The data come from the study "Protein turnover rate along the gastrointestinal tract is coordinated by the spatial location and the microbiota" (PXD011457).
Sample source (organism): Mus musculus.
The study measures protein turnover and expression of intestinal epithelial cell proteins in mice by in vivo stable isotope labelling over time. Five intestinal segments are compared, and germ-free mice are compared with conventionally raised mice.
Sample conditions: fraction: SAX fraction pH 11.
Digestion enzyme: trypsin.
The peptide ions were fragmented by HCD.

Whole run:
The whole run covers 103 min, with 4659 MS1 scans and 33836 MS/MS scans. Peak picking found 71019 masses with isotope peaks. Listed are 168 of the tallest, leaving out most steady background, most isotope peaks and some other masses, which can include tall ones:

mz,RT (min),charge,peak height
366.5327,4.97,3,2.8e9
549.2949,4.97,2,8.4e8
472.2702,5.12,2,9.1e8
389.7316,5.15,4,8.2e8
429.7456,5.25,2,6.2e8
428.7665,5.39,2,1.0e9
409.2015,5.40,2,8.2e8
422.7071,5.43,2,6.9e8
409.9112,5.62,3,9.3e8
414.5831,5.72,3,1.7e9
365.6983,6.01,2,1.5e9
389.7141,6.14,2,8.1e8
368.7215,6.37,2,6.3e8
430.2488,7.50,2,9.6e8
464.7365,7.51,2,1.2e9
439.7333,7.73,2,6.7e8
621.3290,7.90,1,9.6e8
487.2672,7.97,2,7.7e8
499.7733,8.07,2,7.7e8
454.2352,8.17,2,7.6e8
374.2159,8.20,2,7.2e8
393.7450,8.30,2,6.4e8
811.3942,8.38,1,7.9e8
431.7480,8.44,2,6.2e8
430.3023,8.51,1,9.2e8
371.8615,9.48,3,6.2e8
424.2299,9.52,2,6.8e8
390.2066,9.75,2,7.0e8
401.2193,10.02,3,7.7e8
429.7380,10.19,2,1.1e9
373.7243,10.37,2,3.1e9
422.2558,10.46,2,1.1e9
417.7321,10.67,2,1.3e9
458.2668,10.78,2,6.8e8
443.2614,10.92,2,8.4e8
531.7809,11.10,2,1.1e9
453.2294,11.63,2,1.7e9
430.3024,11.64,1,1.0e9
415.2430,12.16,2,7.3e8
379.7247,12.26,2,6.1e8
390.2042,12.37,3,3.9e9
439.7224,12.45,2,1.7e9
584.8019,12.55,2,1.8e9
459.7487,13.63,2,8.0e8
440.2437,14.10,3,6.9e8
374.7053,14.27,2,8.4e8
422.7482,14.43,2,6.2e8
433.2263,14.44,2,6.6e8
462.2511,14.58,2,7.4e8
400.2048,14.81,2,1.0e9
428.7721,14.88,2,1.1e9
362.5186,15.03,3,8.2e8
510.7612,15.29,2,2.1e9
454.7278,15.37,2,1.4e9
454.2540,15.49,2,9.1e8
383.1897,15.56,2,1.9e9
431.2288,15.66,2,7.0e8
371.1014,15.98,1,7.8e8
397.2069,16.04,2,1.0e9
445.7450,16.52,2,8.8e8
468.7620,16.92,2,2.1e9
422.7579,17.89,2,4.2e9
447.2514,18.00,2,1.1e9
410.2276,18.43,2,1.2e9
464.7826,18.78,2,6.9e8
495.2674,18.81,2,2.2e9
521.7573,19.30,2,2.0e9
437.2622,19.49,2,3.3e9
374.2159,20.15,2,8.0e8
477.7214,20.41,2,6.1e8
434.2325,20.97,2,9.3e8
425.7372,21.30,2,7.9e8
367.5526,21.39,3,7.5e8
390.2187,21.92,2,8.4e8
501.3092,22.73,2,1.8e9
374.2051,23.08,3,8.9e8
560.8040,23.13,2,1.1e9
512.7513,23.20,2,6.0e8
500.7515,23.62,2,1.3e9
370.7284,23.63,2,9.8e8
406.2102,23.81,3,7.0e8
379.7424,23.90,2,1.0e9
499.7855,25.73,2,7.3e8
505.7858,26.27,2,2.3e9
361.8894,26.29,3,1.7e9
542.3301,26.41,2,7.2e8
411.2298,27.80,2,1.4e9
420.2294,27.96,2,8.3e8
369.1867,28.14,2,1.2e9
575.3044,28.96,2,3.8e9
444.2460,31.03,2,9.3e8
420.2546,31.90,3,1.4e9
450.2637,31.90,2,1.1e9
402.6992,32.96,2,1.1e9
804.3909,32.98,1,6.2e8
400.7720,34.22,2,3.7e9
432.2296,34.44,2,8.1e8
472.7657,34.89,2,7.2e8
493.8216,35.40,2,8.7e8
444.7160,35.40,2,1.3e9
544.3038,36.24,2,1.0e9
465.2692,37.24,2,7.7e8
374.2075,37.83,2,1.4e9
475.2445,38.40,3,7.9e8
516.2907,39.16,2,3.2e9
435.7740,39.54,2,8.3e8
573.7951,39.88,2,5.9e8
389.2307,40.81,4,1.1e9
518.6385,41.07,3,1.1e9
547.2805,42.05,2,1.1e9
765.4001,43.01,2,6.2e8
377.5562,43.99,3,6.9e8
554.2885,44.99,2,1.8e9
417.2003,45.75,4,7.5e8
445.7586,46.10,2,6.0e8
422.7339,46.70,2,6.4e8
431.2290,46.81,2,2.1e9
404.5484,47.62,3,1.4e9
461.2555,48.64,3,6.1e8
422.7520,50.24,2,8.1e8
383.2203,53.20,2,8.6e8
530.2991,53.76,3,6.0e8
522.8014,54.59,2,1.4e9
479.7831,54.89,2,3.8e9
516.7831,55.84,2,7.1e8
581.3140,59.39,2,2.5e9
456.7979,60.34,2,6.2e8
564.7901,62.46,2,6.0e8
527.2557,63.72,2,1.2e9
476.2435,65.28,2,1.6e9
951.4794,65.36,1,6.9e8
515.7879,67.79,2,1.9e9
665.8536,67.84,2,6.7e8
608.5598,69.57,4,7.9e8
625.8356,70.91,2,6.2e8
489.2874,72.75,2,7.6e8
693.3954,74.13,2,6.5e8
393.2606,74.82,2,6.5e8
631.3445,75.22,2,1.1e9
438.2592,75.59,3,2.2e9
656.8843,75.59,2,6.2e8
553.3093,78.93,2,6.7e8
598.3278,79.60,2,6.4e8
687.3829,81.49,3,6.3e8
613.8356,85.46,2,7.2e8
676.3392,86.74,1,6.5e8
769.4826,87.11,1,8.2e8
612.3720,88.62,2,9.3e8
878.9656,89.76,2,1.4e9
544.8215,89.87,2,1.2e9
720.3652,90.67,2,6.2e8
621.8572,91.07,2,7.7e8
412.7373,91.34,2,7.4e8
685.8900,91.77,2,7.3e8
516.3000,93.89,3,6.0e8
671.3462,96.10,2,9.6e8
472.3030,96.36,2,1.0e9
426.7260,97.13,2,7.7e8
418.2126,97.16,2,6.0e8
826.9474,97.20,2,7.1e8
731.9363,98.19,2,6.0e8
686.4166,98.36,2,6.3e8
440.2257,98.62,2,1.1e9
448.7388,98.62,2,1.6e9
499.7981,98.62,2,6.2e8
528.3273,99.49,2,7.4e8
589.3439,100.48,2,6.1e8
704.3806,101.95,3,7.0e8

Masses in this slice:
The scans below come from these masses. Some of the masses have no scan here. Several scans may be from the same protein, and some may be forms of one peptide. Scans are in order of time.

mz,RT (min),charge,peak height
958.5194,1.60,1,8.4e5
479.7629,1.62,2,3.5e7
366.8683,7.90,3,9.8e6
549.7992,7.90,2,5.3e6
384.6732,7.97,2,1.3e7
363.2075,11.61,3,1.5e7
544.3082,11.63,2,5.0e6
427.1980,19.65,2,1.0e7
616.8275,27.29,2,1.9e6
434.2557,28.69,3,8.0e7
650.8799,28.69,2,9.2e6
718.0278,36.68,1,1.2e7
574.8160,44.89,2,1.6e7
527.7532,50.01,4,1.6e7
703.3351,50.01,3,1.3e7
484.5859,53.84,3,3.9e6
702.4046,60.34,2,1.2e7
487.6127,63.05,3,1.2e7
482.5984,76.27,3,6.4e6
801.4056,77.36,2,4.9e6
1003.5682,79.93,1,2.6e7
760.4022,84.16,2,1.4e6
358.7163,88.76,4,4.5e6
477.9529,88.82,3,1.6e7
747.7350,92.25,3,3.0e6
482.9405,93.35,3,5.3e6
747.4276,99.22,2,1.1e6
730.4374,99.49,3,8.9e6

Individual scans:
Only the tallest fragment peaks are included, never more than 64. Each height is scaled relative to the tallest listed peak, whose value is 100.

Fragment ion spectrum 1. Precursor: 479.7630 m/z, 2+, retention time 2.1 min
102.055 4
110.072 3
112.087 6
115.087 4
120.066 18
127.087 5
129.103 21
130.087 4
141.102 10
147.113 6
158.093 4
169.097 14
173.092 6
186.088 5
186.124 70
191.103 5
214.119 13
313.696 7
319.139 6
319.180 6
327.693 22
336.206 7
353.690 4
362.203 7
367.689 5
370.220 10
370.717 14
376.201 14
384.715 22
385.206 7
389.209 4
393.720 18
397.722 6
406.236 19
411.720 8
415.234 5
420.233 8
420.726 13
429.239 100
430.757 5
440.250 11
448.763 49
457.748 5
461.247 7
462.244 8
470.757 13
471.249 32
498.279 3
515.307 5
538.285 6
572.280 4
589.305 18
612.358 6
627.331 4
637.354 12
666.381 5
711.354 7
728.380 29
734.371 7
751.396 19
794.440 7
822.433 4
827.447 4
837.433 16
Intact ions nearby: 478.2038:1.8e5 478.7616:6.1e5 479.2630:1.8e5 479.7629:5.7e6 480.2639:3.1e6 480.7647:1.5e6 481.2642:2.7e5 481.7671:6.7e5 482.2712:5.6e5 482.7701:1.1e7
What each peak is:
y1 +T	120.07
y2 +A	191.10
y4 +RN	461.25
y5 +Q	589.31
b2 +NV	214.12
b3 +R	370.22
b4 +Q	498.28
b5++ +R	327.69
b6++ +N	384.72
b7++ +A	420.23
y1-H2O	102.06
y2-H2O	173.09
y5-NH3	572.28
y6-NH3	728.38
y7-NH3	827.45
b5-NH3	637.35
b5-NH3++	319.18
b6-NH3	751.40
b6-NH3++	376.20
b7-NH3	822.43
b7-NH3++	411.72
a2	186.12
p-H2O++	470.76
p-NH3++	471.25
NA-CO internal	158.09
NA internal	186.09
R-NH3 immonium	112.09
First choice: NVRQRNAT
Confidence: 99%
Protein: Basigin (Bsg, P18572)

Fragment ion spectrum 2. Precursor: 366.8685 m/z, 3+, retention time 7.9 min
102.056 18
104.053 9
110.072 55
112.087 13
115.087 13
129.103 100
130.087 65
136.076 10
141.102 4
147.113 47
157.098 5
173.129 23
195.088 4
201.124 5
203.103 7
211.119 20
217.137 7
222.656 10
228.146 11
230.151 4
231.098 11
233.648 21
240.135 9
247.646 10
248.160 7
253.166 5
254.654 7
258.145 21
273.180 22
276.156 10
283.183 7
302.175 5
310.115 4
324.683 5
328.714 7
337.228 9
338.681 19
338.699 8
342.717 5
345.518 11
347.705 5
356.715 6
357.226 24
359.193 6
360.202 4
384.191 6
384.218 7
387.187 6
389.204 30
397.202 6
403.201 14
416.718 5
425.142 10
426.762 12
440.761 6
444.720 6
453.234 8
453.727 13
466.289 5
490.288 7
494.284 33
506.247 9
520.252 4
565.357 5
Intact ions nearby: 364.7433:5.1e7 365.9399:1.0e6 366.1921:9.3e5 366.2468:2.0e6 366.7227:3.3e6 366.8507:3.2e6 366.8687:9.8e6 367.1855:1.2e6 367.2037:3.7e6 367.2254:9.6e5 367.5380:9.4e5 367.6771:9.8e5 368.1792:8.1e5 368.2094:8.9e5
What each peak is:
y1 +K	147.11
y2 +E	276.16
y3++ +E	203.10
y4 +T	506.25
b2 +SL	201.12
b3 +R	357.23
b4 +H	494.28
b4++	247.65
b6++ +VT	347.71
y1-H2O	129.10
y1-NH3	130.09
y2-H2O	258.15
y3-H2O	387.19
b6-H2O++	338.70
a2	173.13
a4	466.29
E immonium	102.06
H immonium	110.07
R-NH3 immonium	112.09
First choice: SLRHVTEEK
Confidence: 99%
Protein: Ribonuclease H2 subunit B (Rnaseh2b, Q80ZV0)

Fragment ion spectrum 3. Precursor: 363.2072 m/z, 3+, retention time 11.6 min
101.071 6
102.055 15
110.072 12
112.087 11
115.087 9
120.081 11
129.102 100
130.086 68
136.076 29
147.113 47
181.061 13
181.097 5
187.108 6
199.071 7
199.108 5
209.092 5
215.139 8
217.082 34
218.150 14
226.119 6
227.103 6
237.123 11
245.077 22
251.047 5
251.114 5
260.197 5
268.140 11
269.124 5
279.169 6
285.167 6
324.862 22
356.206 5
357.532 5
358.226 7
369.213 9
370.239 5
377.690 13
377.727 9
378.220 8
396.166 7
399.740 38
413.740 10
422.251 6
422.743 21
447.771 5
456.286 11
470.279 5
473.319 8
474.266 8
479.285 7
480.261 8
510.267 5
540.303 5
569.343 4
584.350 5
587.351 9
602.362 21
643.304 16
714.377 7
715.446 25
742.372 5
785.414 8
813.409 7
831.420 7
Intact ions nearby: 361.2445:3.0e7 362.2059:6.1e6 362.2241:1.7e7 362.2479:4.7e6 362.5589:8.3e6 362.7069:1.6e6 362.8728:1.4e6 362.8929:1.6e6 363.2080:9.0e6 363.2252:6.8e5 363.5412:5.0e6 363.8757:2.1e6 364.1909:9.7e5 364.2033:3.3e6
What each peak is:
y1 +K	147.11
y2 +A	218.15
y4 +RV	473.32
y5 +E	602.36
y6 +L	715.45
y6++	358.23
y7++ +E	422.74
y8++ +D	480.26
y1-H2O	129.10
y1-NH3	130.09
y5-H2O	584.35
y7-H2O++	413.74
b2-H2O	226.12
b2-NH3	227.10
b6-NH3++	377.69
p-NH3+++	357.53
E immonium	102.06
R-NH3 immonium	112.09
First choice: KDELERVAK
Confidence: 99%
Protein: Small ribosomal subunit protein uS7 (Rps5, P97461)

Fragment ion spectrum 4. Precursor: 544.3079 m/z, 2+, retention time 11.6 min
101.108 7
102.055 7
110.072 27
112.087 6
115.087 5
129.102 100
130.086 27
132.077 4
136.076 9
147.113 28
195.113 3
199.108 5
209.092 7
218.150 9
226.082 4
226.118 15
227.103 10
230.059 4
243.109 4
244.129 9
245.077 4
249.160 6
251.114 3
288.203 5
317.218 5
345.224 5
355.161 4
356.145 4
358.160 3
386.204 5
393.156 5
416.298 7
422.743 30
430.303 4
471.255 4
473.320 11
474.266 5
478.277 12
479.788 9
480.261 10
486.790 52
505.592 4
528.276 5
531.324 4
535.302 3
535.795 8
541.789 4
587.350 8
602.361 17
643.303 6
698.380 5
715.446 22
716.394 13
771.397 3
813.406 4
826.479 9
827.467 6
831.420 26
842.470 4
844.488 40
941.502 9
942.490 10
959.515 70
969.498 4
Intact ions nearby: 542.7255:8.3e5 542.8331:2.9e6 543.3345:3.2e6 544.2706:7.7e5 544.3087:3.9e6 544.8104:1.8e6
The same neutral mass as scan 3, at another charge and at about the same time. The peaks in common include that scan's y1, y2, y4, y5, y6 and y8++.
What each peak is:
y1 +K	147.11
y2 +A	218.15
y3 +V	317.22
y4 +R	473.32
y5 +E	602.36
y6 +L	715.45
y7 +E	844.49
y8 +D	959.52
y8++	480.26
b2 +KD	244.13
b6	771.40
b6++	386.20
b8 +VA	941.50
b8++	471.26
y1-H2O	129.10
y1-NH3	130.09
y7-H2O	826.48
y7-NH3	827.47
y8-NH3	942.49
b2-H2O	226.12
b2-NH3	227.10
b3-H2O	355.16
b3-NH3	356.15
a1	101.11
p-H2O++	535.30
p-NH3++	535.80
DE internal	245.08
DEL internal	358.16
ELER internal	528.28
E immonium	102.06
R-NH3 immonium	112.09
First choice: KDELERVAK
Confidence: 99%
Protein: Small ribosomal subunit protein uS7 (Rps5, P97461)

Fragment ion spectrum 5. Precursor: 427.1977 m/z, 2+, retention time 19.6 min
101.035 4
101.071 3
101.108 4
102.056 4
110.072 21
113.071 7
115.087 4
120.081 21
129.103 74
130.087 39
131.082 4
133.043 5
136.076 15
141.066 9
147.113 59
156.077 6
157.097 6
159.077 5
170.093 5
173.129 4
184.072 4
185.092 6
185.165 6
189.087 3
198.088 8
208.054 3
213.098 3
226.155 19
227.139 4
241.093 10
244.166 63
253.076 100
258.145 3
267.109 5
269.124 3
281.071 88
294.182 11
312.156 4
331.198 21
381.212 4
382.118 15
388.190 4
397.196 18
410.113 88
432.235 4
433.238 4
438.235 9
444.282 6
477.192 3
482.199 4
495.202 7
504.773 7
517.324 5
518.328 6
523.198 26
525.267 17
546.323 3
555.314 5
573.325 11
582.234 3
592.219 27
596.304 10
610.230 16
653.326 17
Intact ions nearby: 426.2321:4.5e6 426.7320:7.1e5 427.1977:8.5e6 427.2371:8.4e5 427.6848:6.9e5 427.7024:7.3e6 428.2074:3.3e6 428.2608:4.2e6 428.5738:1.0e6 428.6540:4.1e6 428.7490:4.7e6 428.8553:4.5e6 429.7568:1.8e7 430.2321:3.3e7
What each peak is: -
First choice: no confident match

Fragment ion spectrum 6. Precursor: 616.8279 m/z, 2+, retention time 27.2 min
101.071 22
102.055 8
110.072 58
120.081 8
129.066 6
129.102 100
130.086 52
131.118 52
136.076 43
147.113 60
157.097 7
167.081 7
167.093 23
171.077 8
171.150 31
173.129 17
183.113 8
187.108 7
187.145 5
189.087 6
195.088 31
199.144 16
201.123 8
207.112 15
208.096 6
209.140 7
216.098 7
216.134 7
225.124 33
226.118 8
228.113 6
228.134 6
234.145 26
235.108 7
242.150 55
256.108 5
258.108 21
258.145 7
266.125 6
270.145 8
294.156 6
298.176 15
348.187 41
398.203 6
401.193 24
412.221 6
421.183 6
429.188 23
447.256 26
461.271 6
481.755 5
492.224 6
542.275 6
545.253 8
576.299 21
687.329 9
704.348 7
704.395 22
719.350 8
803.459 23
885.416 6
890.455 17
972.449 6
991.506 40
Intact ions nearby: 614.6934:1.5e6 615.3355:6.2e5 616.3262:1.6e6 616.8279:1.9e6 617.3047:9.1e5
What each peak is:
y1 +K	147.11
y2 +S	234.15
y3 +N	348.19
y4 +V	447.26
y5 +E	576.30
y8 +SVQ	890.46
y9 +T	991.51
b2 +IQ	242.15
y1-H2O	129.10
y1-NH3	130.09
y2-H2O	216.13
y6-NH3	687.33
b2-NH3	225.12
b4-H2O	412.22
Q immonium	101.07
E immonium	102.06
First choice: IQTSVQEVNSK
Confidence: 99%
Protein: Basigin (Bsg, P18572)

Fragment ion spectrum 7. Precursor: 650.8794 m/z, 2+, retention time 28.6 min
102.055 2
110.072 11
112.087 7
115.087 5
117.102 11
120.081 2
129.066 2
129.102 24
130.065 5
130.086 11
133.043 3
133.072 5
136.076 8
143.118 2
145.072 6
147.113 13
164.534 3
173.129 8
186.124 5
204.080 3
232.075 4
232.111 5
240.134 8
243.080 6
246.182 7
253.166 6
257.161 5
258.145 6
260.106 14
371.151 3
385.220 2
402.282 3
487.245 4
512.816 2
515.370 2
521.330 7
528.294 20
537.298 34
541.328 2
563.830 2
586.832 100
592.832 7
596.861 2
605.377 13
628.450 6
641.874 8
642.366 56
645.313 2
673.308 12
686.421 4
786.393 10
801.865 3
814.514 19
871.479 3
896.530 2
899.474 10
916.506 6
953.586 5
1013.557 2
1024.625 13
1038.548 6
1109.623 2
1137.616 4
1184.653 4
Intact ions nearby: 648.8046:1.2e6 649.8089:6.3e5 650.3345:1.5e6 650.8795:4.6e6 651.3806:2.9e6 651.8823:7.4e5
What each peak is:
y1 +K	147.11
y2 +V	246.18
y3 +R	402.28
y4 +I	515.37
y5 +I	628.45
y7 +GE	814.51
y9++ +AR	521.33
b2 +VC(+57.02)	260.11
b4 +AR	487.25
b6 +GE	673.31
b7 +I	786.39
b8 +I	899.47
b9++ +R	528.29
y1-H2O	129.10
y1-NH3	130.09
y8-NH3	953.59
y9-NH3	1024.63
y9-NH3++	512.82
y10-NH3	1184.65
y10-NH3++	592.83
b9-NH3	1038.55
b10-NH3	1137.62
a2	232.11
a6	645.31
a8	871.48
p-H2O++	641.87
p-NH3++	642.37
C(+57.02)A-CO internal	204.08
C(+57.02)A internal	232.08
E immonium	102.06
R-NH3 immonium	112.09
C(cam) immonium	133.04
First choice: VC(+57.02)ARGEIIRVK
Confidence: 99%
Protein: Inorganic pyrophosphatase (Ppa1, Q9D819)

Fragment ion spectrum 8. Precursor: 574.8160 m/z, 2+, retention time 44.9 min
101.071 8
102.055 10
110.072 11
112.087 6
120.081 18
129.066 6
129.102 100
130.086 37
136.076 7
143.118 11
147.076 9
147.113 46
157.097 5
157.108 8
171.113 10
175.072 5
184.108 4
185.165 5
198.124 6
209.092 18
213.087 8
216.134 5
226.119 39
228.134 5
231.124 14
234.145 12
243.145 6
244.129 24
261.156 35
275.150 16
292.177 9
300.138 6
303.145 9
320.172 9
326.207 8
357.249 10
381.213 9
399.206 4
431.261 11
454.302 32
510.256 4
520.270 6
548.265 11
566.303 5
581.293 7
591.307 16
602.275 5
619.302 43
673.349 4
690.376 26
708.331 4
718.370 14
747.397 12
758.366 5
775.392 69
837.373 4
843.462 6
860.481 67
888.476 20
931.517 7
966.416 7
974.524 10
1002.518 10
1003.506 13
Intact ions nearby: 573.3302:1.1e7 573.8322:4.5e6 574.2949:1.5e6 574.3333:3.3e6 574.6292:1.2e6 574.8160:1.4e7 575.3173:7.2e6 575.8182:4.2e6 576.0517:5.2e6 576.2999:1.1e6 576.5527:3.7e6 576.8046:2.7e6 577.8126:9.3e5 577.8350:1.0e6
What each peak is:
y1 +K	147.11
y2 +N	261.16
y4 +GL	431.26
b2 +RY	320.17
b4 +PM	548.27
b5 +A	619.30
b6 +V	718.37
b7 +G	775.39
b8 +L	888.48
b9 +N	1002.52
y1-H2O	129.10
y1-NH3	130.09
y2-H2O	243.15
y2-NH3	244.13
b2-NH3	303.15
b5-NH3	602.28
b7-NH3	758.37
a2	292.18
a4	520.27
a5	591.31
a6	690.38
a7	747.40
a8	860.48
a9	974.52
p-NH3++	566.30
AVG internal	228.13
PMA internal	300.14
PMAV internal	399.21
R-NH3 immonium	112.09
Y immonium	136.08
First choice: RYPMAVGLNK
Confidence: 99%
Protein: Large ribosomal subunit protein eL36 (Rpl36, P47964)

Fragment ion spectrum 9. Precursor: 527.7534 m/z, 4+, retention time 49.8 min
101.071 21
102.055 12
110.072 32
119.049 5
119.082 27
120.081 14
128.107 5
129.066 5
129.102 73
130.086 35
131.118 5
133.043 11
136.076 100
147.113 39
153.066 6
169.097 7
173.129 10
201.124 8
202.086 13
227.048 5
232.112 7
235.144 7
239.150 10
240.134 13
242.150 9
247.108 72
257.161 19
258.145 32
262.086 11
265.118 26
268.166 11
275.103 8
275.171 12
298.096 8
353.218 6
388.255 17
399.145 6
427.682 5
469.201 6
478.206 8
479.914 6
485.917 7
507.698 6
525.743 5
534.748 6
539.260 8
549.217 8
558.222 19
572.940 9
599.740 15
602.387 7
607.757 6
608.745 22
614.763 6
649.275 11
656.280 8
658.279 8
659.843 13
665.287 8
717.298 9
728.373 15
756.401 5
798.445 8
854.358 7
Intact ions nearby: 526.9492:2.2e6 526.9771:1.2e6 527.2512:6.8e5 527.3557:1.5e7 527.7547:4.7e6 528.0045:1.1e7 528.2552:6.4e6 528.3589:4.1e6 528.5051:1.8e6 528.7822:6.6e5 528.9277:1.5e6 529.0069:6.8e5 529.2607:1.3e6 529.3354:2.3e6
What each peak is:
y1 +K	147.11
y2 +Q	275.17
y3 +L	388.26
y5 +TI	602.39
y11++	659.84
y12++ +H	728.37
y12+++	485.92
y13+++ +C(+57.02)	539.26
y14+++ +T	572.94
y1-H2O	129.10
y1-NH3	130.09
y2-H2O	257.16
y2-NH3	258.15
b2-H2O	275.10
a1	102.06
a2	265.12
TC(+57.02)H internal	399.15
Q immonium	101.07
H immonium	110.07
C(cam) immonium	133.04
Y immonium	136.08
First choice: EYVTC(+57.02)HTC(+57.02)RSPDTILQK
Confidence: 99%
Protein: Eukaryotic translation initiation factor 2 subunit 2 (Eif2s2, Q99L45)

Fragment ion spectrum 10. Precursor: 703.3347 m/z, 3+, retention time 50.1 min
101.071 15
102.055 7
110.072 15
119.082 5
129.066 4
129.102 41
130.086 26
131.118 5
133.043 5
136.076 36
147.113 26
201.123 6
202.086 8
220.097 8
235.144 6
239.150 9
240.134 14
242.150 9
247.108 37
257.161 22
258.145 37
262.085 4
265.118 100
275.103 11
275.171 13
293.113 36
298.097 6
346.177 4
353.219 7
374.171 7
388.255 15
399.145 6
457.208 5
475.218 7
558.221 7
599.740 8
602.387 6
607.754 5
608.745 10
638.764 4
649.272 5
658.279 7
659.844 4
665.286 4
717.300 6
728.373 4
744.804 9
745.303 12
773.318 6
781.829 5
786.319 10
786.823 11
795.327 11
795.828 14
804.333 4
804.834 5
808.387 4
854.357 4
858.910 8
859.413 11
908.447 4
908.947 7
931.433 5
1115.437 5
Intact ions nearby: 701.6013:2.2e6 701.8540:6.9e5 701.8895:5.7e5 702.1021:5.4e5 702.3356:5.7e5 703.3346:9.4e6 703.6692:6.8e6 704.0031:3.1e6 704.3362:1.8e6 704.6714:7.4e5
The same neutral mass as scan 9, in a different charge state and at about the same time. Recurring here: that scan's y1, y2, y3, y5, y11++ and y12++.
What each peak is:
y1 +K	147.11
y2 +Q	275.17
y3 +L	388.26
y5 +TI	602.39
y11++	659.84
y12++ +H	728.37
y13++ +C(+57.02)	808.39
y14++ +T	858.91
y15++ +V	908.45
b2 +EY	293.11
b13++	804.33
y1-H2O	129.10
y1-NH3	130.09
y2-H2O	257.16
y2-NH3	258.15
b2-H2O	275.10
b3-H2O	374.17
b4-H2O	475.22
b10-H2O++	638.76
b12-H2O++	744.80
b13-H2O++	795.33
a1	102.06
a2	265.12
VT internal	201.12
LQ internal	242.15
TC(+57.02) internal	262.09
C(+57.02)H internal	298.10
TC(+57.02)H internal	399.15
Q immonium	101.07
H immonium	110.07
C(cam) immonium	133.04
Y immonium	136.08
b12-H2O++ iso1	745.30
b13-H2O++ iso1	795.83
b13++ iso1	804.83
y14++ iso1	859.41
y15++ iso1	908.95
First choice: EYVTC(+57.02)HTC(+57.02)RSPDTILQK
Confidence: 99%
Protein: Eukaryotic translation initiation factor 2 subunit 2 (Eif2s2, Q99L45)

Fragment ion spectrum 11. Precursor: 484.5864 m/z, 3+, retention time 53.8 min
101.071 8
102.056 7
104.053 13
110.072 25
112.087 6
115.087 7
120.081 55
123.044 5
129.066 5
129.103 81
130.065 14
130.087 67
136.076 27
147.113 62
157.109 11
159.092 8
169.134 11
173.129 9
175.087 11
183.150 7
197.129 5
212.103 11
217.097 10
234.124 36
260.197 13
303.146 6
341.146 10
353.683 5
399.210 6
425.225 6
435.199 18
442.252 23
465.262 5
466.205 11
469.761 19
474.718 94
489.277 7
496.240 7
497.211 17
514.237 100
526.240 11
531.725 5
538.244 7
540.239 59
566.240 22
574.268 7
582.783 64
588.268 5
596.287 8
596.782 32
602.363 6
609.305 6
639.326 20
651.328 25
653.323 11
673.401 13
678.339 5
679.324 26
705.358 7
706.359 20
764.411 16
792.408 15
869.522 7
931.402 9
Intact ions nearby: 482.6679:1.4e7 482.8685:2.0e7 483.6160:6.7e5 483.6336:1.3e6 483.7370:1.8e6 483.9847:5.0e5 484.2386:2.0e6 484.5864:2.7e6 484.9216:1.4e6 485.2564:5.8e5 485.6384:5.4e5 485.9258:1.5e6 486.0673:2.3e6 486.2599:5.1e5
What each peak is:
y1 +K	147.11
y2 +L	260.20
y7++	469.76
b4	399.21
b5 +D	514.24
b8++ +YRD	474.72
b9++ +M	540.24
b10++ +I	596.78
b11++ +L	653.32
y1-H2O	129.10
y1-NH3	130.09
y11-H2O++	639.33
b5-NH3	497.21
b8-NH3	931.40
b8-NH3++	466.21
b9-NH3++	531.73
b10-NH3++	588.27
GA-CO internal	101.07
GA internal	129.07
DYR internal	435.20
YRDM internal	566.24
M immonium	104.05
R-NH3 immonium	112.09
Y immonium	136.08
First choice: RNGADYRDMILK
Confidence: 99%
Protein: E3 ubiquitin-protein ligase HUWE1 (Huwe1, Q7TMY8)

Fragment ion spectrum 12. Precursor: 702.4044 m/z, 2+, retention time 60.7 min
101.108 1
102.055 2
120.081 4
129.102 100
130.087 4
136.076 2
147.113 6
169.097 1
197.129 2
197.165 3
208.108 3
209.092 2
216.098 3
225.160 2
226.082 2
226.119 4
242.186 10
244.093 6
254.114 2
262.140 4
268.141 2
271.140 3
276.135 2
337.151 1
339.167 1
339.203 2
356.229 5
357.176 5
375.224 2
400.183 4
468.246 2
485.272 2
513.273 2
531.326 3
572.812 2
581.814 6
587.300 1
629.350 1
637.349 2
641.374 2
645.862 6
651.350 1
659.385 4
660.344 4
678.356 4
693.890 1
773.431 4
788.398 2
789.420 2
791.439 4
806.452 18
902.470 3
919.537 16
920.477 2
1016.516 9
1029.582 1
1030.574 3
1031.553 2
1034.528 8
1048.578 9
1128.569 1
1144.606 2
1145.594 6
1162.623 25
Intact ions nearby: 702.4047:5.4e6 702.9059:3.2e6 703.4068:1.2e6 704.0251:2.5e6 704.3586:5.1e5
What each peak is:
y1 +K	147.11
y2 +D	262.14
y3 +L	375.22
y4 +R	531.33
y5 +Q	659.39
y6 +F	806.45
y7 +L	919.54
y8 +E	1048.58
y9 +N	1162.62
y9++	581.81
y10++ +K	645.86
b2 +LK	242.19
b3 +N	356.23
b4 +E	485.27
b8	1029.58
b10++ +LD	629.35
y1-H2O	129.10
y1-NH3	130.09
y5-H2O	641.37
y6-NH3	789.42
y8-H2O	1030.57
y8-NH3	1031.55
y9-H2O	1144.61
y9-NH3	1145.59
y9-H2O++	572.81
y10-NH3++	637.35
b2-NH3	225.16
b3-NH3	339.20
b4-NH3	468.25
p-NH3++	693.89
NE-CO internal	216.10
NE-H2O internal	226.08
NE internal	244.09
FQ internal	276.14
NEL-H2O internal	339.17
NEL internal	357.18
K immonium	101.11
E immonium	102.06
F immonium	120.08
First choice: LKNELFQRLDK
Confidence: 99%
Protein: Hydroxyacyl-coenzyme A dehydrogenase, mitochondrial (Hadh, Q61425)

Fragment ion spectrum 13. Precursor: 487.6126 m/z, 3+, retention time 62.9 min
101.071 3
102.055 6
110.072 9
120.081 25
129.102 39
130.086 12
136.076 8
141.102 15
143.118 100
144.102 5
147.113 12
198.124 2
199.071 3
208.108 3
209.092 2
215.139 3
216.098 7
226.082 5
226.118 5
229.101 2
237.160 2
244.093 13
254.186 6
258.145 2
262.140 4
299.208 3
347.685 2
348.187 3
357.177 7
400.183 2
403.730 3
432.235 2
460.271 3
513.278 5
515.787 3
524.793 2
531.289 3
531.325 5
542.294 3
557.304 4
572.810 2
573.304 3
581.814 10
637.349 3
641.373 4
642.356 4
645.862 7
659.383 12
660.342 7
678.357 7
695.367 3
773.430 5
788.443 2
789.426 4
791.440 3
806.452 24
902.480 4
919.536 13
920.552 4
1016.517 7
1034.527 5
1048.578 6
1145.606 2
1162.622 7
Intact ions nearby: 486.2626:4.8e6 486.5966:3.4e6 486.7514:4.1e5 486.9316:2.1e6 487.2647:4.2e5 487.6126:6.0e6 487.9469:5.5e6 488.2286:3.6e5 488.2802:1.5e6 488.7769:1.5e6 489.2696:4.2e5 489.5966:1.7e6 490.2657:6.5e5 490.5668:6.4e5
Relative to scan 12, the neutral mass is about 57.02 Da heavier. The peaks in common include that scan's y4, y5, y6, y7, y8, y9, y9++ and y10++. Moved by the same mass: that scan's b2 to 299.21, b4 to 542.29.
What each peak is:
y1 +K	147.11
y2 +D	262.14
y4 +RL	531.33
y5 +Q	659.38
y6 +F	806.45
y6++	403.73
y7 +L	919.54
y7++	460.27
y8 +E	1048.58
y8++	524.79
y9 +N	1162.62
y9++	581.81
y10++ +K	645.86
b2 +(+57.02)-LK	299.21
b4 +NE	542.29
y1-H2O	129.10
y1-NH3	130.09
y5-H2O	641.37
y5-NH3	642.36
y6-H2O	788.44
y6-NH3	789.43
y8-H2O++	515.79
y9-H2O++	572.81
y9-NH3++	573.30
y10-NH3++	637.35
b2-H2O++	141.10
b3-H2O++	198.12
a1	143.12
NE-CO internal	216.10
NE-H2O internal	226.08
NE internal	244.09
NEL internal	357.18
FQR internal	432.24
QRLD internal	513.28
Q immonium	101.07
E immonium	102.06
F immonium	120.08
First choice: (+57.02)-LKNELFQRLDK
Confidence: 90%
Protein: Hydroxyacyl-coenzyme A dehydrogenase, mitochondrial (Hadh, Q61425)

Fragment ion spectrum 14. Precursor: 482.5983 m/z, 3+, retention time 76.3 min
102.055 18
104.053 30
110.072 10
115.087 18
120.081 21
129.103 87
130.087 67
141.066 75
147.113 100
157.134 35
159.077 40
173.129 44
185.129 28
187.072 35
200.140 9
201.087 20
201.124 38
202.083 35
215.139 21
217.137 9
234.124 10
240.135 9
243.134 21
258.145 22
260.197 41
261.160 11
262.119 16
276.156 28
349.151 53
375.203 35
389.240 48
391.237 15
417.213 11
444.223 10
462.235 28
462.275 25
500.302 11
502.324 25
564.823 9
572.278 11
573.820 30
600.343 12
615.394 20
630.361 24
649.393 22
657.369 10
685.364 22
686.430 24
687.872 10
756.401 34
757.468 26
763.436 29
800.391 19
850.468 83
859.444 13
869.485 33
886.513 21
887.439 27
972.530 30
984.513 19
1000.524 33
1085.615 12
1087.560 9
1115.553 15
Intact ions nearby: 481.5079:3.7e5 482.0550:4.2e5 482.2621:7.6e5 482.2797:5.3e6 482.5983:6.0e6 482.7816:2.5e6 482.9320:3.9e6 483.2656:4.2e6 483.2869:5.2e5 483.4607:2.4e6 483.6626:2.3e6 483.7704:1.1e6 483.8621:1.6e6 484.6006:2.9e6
What each peak is:
y1 +K	147.11
y2 +L	260.20
y3 +M	391.24
y4 +A	462.28
y10++	573.82
y11++ +I	630.36
y12++ +D	687.87
b2 +AD	187.07
b7	800.39
b9 +AI	984.51
y1-H2O	129.10
y1-NH3	130.09
a2	159.08
E immonium	102.06
M immonium	104.05
First choice: ADISREQAIAMLK
Confidence: 99%
Protein: Tensin-3 (Tns3, Q5SSZ5)
Further peaks fit a co-eluting peptide: ISNFLLEK, 2+, precursor 482.28. Ions: b2 201.12, y2 276.16, y3 389.24, b4 462.24, y4 502.32, y5 649.39, y6 763.44, y7 850.47

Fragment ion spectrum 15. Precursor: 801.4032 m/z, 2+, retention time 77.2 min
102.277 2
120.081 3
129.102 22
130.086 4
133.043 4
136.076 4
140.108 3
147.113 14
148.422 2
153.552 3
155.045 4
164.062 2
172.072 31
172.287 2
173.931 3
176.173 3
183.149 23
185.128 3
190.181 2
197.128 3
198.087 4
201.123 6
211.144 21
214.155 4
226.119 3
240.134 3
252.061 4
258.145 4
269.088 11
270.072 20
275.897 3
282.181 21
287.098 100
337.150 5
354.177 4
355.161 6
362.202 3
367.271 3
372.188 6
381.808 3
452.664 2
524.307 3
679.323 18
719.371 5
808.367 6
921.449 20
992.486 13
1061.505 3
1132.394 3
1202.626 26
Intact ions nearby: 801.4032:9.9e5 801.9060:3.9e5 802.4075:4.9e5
What each peak is:
y1 +K	147.11
y6	679.32
y7 +E	808.37
y8 +L	921.45
y9 +A	992.49
y11 +PL	1202.63
b2 +GN	172.07
b3 +D	287.10
y1-H2O	129.10
y1-NH3	130.09
y2-H2O	258.15
b2-NH3	155.05
b3-H2O	269.09
b3-NH3	270.07
IP-CO internal	183.15
LA internal	185.13
IP internal	211.14
PLA internal	282.18
PLALE internal	524.31
First choice: GNDIPLALESTNTEK
Confidence: 99%
Protein: E3 ubiquitin-protein ligase HUWE1 (Huwe1, Q7TMY8)

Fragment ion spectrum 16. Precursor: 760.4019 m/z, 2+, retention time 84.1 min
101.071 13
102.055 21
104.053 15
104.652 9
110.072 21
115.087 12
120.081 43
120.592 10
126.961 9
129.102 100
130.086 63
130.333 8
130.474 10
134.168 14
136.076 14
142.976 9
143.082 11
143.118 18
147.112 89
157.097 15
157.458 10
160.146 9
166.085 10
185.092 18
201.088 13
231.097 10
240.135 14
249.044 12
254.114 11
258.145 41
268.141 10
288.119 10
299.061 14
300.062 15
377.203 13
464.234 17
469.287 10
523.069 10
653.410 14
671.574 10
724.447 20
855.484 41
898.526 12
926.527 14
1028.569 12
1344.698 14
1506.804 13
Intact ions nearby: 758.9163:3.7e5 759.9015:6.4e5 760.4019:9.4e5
What each peak is:
y1 +K	147.11
y3 +TE	377.20
y4 +S	464.23
b2 +AA	143.08
b5 +LGR	469.29
b7 +AL	653.41
b8 +A	724.45
b9 +M	855.48
b10 +A	926.53
y1-H2O	129.10
y1-NH3	130.09
y2-H2O	258.15
a2	115.09
a10	898.53
AE internal	201.09
TE internal	231.10
AES internal	288.12
E immonium	102.06
M immonium	104.05
First choice: AALGRALAMAESTEK at M+1
Confidence: 99%
Protein: E3 ubiquitin-protein ligase HUWE1 (Huwe1, Q7TMY8)

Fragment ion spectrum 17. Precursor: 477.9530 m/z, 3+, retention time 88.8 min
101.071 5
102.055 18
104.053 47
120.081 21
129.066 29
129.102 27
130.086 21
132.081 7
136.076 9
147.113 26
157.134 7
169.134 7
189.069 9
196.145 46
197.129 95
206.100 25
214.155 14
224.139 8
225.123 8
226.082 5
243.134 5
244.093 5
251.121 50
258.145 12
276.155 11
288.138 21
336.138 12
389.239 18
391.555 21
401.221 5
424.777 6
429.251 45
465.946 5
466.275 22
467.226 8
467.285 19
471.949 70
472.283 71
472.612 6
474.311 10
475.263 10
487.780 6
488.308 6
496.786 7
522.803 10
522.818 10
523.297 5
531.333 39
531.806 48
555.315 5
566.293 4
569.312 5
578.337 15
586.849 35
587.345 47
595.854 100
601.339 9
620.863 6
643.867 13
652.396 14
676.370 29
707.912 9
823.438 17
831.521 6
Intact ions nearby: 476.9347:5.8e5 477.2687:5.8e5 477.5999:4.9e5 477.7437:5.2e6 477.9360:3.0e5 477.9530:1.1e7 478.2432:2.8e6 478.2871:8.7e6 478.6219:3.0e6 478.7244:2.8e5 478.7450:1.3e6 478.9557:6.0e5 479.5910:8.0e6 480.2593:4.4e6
What each peak is:
y1 +K	147.11
y6++	424.78
y7++ +V	474.31
y8++ +N	531.33
y9++ +E	595.85
y10++ +I	652.40
y1-H2O	129.10
y1-NH3	130.09
y6-NH3	831.52
y8-NH3++	522.82
y9-H2O++	586.85
y9-NH3++	587.35
b2-H2O	224.14
b2-NH3	225.12
b4-H2O	467.23
b5-H2O	566.29
b8-NH3++	496.79
a1	101.07
a2	214.16
p-H2O+++	471.95
E immonium	102.06
Y immonium	136.08
p-H2O+++ iso1	472.28
First choice: QIENVLRRYIK
Confidence: 99%
Protein: Eukaryotic translation initiation factor 2 subunit 2 (Eif2s2, Q99L45)

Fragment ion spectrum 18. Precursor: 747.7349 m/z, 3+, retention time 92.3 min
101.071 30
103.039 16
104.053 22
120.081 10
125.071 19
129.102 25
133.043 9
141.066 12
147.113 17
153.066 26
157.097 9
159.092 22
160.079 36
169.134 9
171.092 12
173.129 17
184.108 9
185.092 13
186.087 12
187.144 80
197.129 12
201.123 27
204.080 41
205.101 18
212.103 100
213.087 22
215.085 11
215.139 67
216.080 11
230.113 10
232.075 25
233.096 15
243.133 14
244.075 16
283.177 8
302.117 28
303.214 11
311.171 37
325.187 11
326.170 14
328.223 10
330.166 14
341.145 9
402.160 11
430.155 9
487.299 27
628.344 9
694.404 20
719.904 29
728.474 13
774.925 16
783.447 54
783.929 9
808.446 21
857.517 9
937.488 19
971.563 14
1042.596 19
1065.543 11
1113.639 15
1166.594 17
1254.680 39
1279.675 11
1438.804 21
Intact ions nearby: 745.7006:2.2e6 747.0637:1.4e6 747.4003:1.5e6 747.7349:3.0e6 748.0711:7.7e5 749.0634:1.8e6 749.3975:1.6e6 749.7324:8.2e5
What each peak is:
y1 +K	147.11
y2 +R	303.21
y4 +PS	487.30
y7 +PAQ	783.45
y12	1254.68
b2 +MT	233.10
y1-H2O	129.10
b2-H2O	215.09
b3-H2O	302.12
a2	205.10
Q immonium	101.07
M immonium	104.05
First choice: MTSLELPNVPSSSLPAQPSRK at M+2
Confidence: 90%
Protein: Charged multivesicular body protein 4c (Chmp4c, Q9D7F7)

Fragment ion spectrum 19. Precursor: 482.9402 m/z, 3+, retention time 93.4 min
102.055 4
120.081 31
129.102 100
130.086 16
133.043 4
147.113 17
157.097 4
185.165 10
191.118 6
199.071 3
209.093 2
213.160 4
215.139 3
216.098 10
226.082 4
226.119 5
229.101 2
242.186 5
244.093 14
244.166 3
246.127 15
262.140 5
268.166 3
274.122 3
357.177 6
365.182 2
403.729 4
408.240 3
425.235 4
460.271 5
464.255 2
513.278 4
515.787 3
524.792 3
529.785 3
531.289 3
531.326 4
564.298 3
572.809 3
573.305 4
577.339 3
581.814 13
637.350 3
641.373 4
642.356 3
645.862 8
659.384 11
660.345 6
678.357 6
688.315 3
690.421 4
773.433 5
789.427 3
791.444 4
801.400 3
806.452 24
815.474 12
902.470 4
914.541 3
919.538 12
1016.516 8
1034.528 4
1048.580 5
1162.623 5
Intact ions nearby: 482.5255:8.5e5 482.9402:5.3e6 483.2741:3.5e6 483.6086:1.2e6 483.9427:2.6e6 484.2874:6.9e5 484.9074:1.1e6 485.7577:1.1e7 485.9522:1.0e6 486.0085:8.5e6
Compared with scan 13, the neutral mass is about 14.02 Da lighter. Recurring here: that scan's y6++, y7, y7++, y8, y8++, y9, y9++ and y10++.
What each peak is:
y1 +K	147.11
y2 +D	262.14
y4 +RL	531.33
y5 +Q	659.38
y6 +F	806.45
y6++	403.73
y7 +L	919.54
y7++	460.27
y8 +E	1048.58
y8++	524.79
y9 +N	1162.62
y9++	581.81
y10++ +K	645.86
b1 +(+43.01)-L	157.10
y1-NH3	130.09
y5-NH3	642.36
y6-NH3	789.43
y8-H2O++	515.79
y9-H2O++	572.81
y9-NH3++	573.31
y10-NH3++	637.35
b2-NH3	268.17
b3-H2O++	191.12
a1	129.10
NE-CO internal	216.10
NE-H2O internal	226.08
NE internal	244.09
NEL internal	357.18
QRLD internal	513.28
E immonium	102.06
F immonium	120.08
First choice: (+43.01)-LKNELFQRLDK
Confidence: 90%
Protein: Hydroxyacyl-coenzyme A dehydrogenase, mitochondrial (Hadh, Q61425)

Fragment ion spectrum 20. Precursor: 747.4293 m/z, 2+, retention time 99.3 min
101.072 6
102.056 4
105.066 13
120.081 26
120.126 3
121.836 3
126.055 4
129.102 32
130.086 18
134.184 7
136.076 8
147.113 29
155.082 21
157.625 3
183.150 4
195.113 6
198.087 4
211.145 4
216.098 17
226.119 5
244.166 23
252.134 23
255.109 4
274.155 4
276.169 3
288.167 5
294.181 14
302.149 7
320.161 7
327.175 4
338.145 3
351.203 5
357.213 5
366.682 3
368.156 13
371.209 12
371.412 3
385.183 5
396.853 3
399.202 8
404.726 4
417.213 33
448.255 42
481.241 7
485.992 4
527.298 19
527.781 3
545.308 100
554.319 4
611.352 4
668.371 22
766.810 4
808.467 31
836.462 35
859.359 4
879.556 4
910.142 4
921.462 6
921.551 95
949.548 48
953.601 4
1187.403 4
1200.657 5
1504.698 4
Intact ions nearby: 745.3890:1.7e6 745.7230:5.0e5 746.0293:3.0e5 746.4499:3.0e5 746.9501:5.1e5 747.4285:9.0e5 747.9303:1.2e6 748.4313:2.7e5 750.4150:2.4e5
What each peak is:
y1 +K	147.11
y2 +F	294.18
y3 +G	351.20
y4 +P	448.26
y5 +P	545.31
b3 +(+42.01)-ARD	385.18
b5 +LI	611.35
b6 +G	668.37
b8 +PA	836.46
b9 +L	949.55
y1-H2O	129.10
y1-NH3	130.09
y2-H2O	276.17
b3-NH3	368.16
b4-NH3	481.24
a8	808.47
a9	921.55
GP internal	155.08
LP-CO internal	183.15
PP internal	195.11
LP internal	211.15
GPA internal	226.12
PPG internal	252.13
PGF internal	302.15
PPGF internal	399.20
F immonium	120.08
First choice: (+42.01)-ARDLIGPALPPGFK
Confidence: 99%
Protein: GPALPP motifs-containing protein 1 (Gpalpp1, Q69ZC8)

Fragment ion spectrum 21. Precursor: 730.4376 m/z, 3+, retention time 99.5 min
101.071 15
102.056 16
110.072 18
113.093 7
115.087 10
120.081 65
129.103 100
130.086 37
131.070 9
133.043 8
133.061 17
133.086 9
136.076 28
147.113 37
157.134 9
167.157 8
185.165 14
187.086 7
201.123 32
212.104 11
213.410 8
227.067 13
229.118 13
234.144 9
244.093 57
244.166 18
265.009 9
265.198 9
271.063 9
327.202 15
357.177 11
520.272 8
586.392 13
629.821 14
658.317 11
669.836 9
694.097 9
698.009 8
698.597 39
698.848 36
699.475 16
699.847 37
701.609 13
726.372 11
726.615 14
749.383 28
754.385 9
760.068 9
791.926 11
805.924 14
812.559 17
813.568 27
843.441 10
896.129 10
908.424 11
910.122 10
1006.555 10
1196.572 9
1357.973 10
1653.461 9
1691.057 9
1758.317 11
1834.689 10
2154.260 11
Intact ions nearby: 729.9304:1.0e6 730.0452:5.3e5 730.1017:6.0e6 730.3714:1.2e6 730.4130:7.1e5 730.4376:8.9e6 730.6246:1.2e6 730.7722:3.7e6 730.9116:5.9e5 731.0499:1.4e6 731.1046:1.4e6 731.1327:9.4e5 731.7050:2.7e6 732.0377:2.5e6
What each peak is: -
First choice: unknown

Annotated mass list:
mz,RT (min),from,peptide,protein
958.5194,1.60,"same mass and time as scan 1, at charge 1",NVRQRNAT,Bsg
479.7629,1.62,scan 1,NVRQRNAT,Bsg
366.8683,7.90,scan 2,SLRHVTEEK,Rnaseh2b
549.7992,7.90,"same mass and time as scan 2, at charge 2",SLRHVTEEK,Rnaseh2b
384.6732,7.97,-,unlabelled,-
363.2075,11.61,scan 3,KDELERVAK,Rps5
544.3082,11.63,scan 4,KDELERVAK,Rps5
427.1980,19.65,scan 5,unlabelled,-
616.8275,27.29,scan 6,IQTSVQEVNSK,Bsg
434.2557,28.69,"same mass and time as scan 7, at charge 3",VC(+57.02)ARGEIIRVK,Ppa1
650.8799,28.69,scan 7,VC(+57.02)ARGEIIRVK,Ppa1
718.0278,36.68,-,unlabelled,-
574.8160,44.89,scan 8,RYPMAVGLNK,Rpl36
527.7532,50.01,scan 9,EYVTC(+57.02)HTC(+57.02)RSPDTILQK,Eif2s2
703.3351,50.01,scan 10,EYVTC(+57.02)HTC(+57.02)RSPDTILQK,Eif2s2
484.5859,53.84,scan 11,RNGADYRDMILK,Huwe1
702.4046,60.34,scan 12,LKNELFQRLDK,Hadh
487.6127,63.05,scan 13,(+57.02)-LKNELFQRLDK,Hadh
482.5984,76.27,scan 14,ADISREQAIAMLK,Tns3
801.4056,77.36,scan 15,GNDIPLALESTNTEK,Huwe1
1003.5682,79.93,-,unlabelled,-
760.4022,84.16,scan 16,AALGRALAMAESTEK at M+1,Huwe1
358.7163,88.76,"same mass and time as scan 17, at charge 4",QIENVLRRYIK,Eif2s2
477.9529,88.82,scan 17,QIENVLRRYIK,Eif2s2
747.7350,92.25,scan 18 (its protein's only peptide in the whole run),MTSLELPNVPSSSLPAQPSRK at M+2,Chmp4c (rests on one peptide)
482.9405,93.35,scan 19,(+43.01)-LKNELFQRLDK,Hadh
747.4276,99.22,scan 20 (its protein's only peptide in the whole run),(+42.01)-ARDLIGPALPPGFK,Gpalpp1 (rests on one peptide)
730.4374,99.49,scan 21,unlabelled,-

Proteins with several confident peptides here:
- Scans 1 and 6: 2 peptides of Basigin (Bsg, P18572). These scans cover residues 142-152 and 382-389 of its 389 residues.
- Scans 9, 10 and 17: 2 peptides of Eukaryotic translation initiation factor 2 subunit 2 (Eif2s2, Q99L45). These scans cover residues 264-291 of its 331 residues.
- Scans 11, 15 and 16: 3 peptides of E3 ubiquitin-protein ligase HUWE1 (Huwe1, Q7TMY8). These scans cover residues 1471-1482, 1719-1733 and 2158-2172 of its 4377 residues.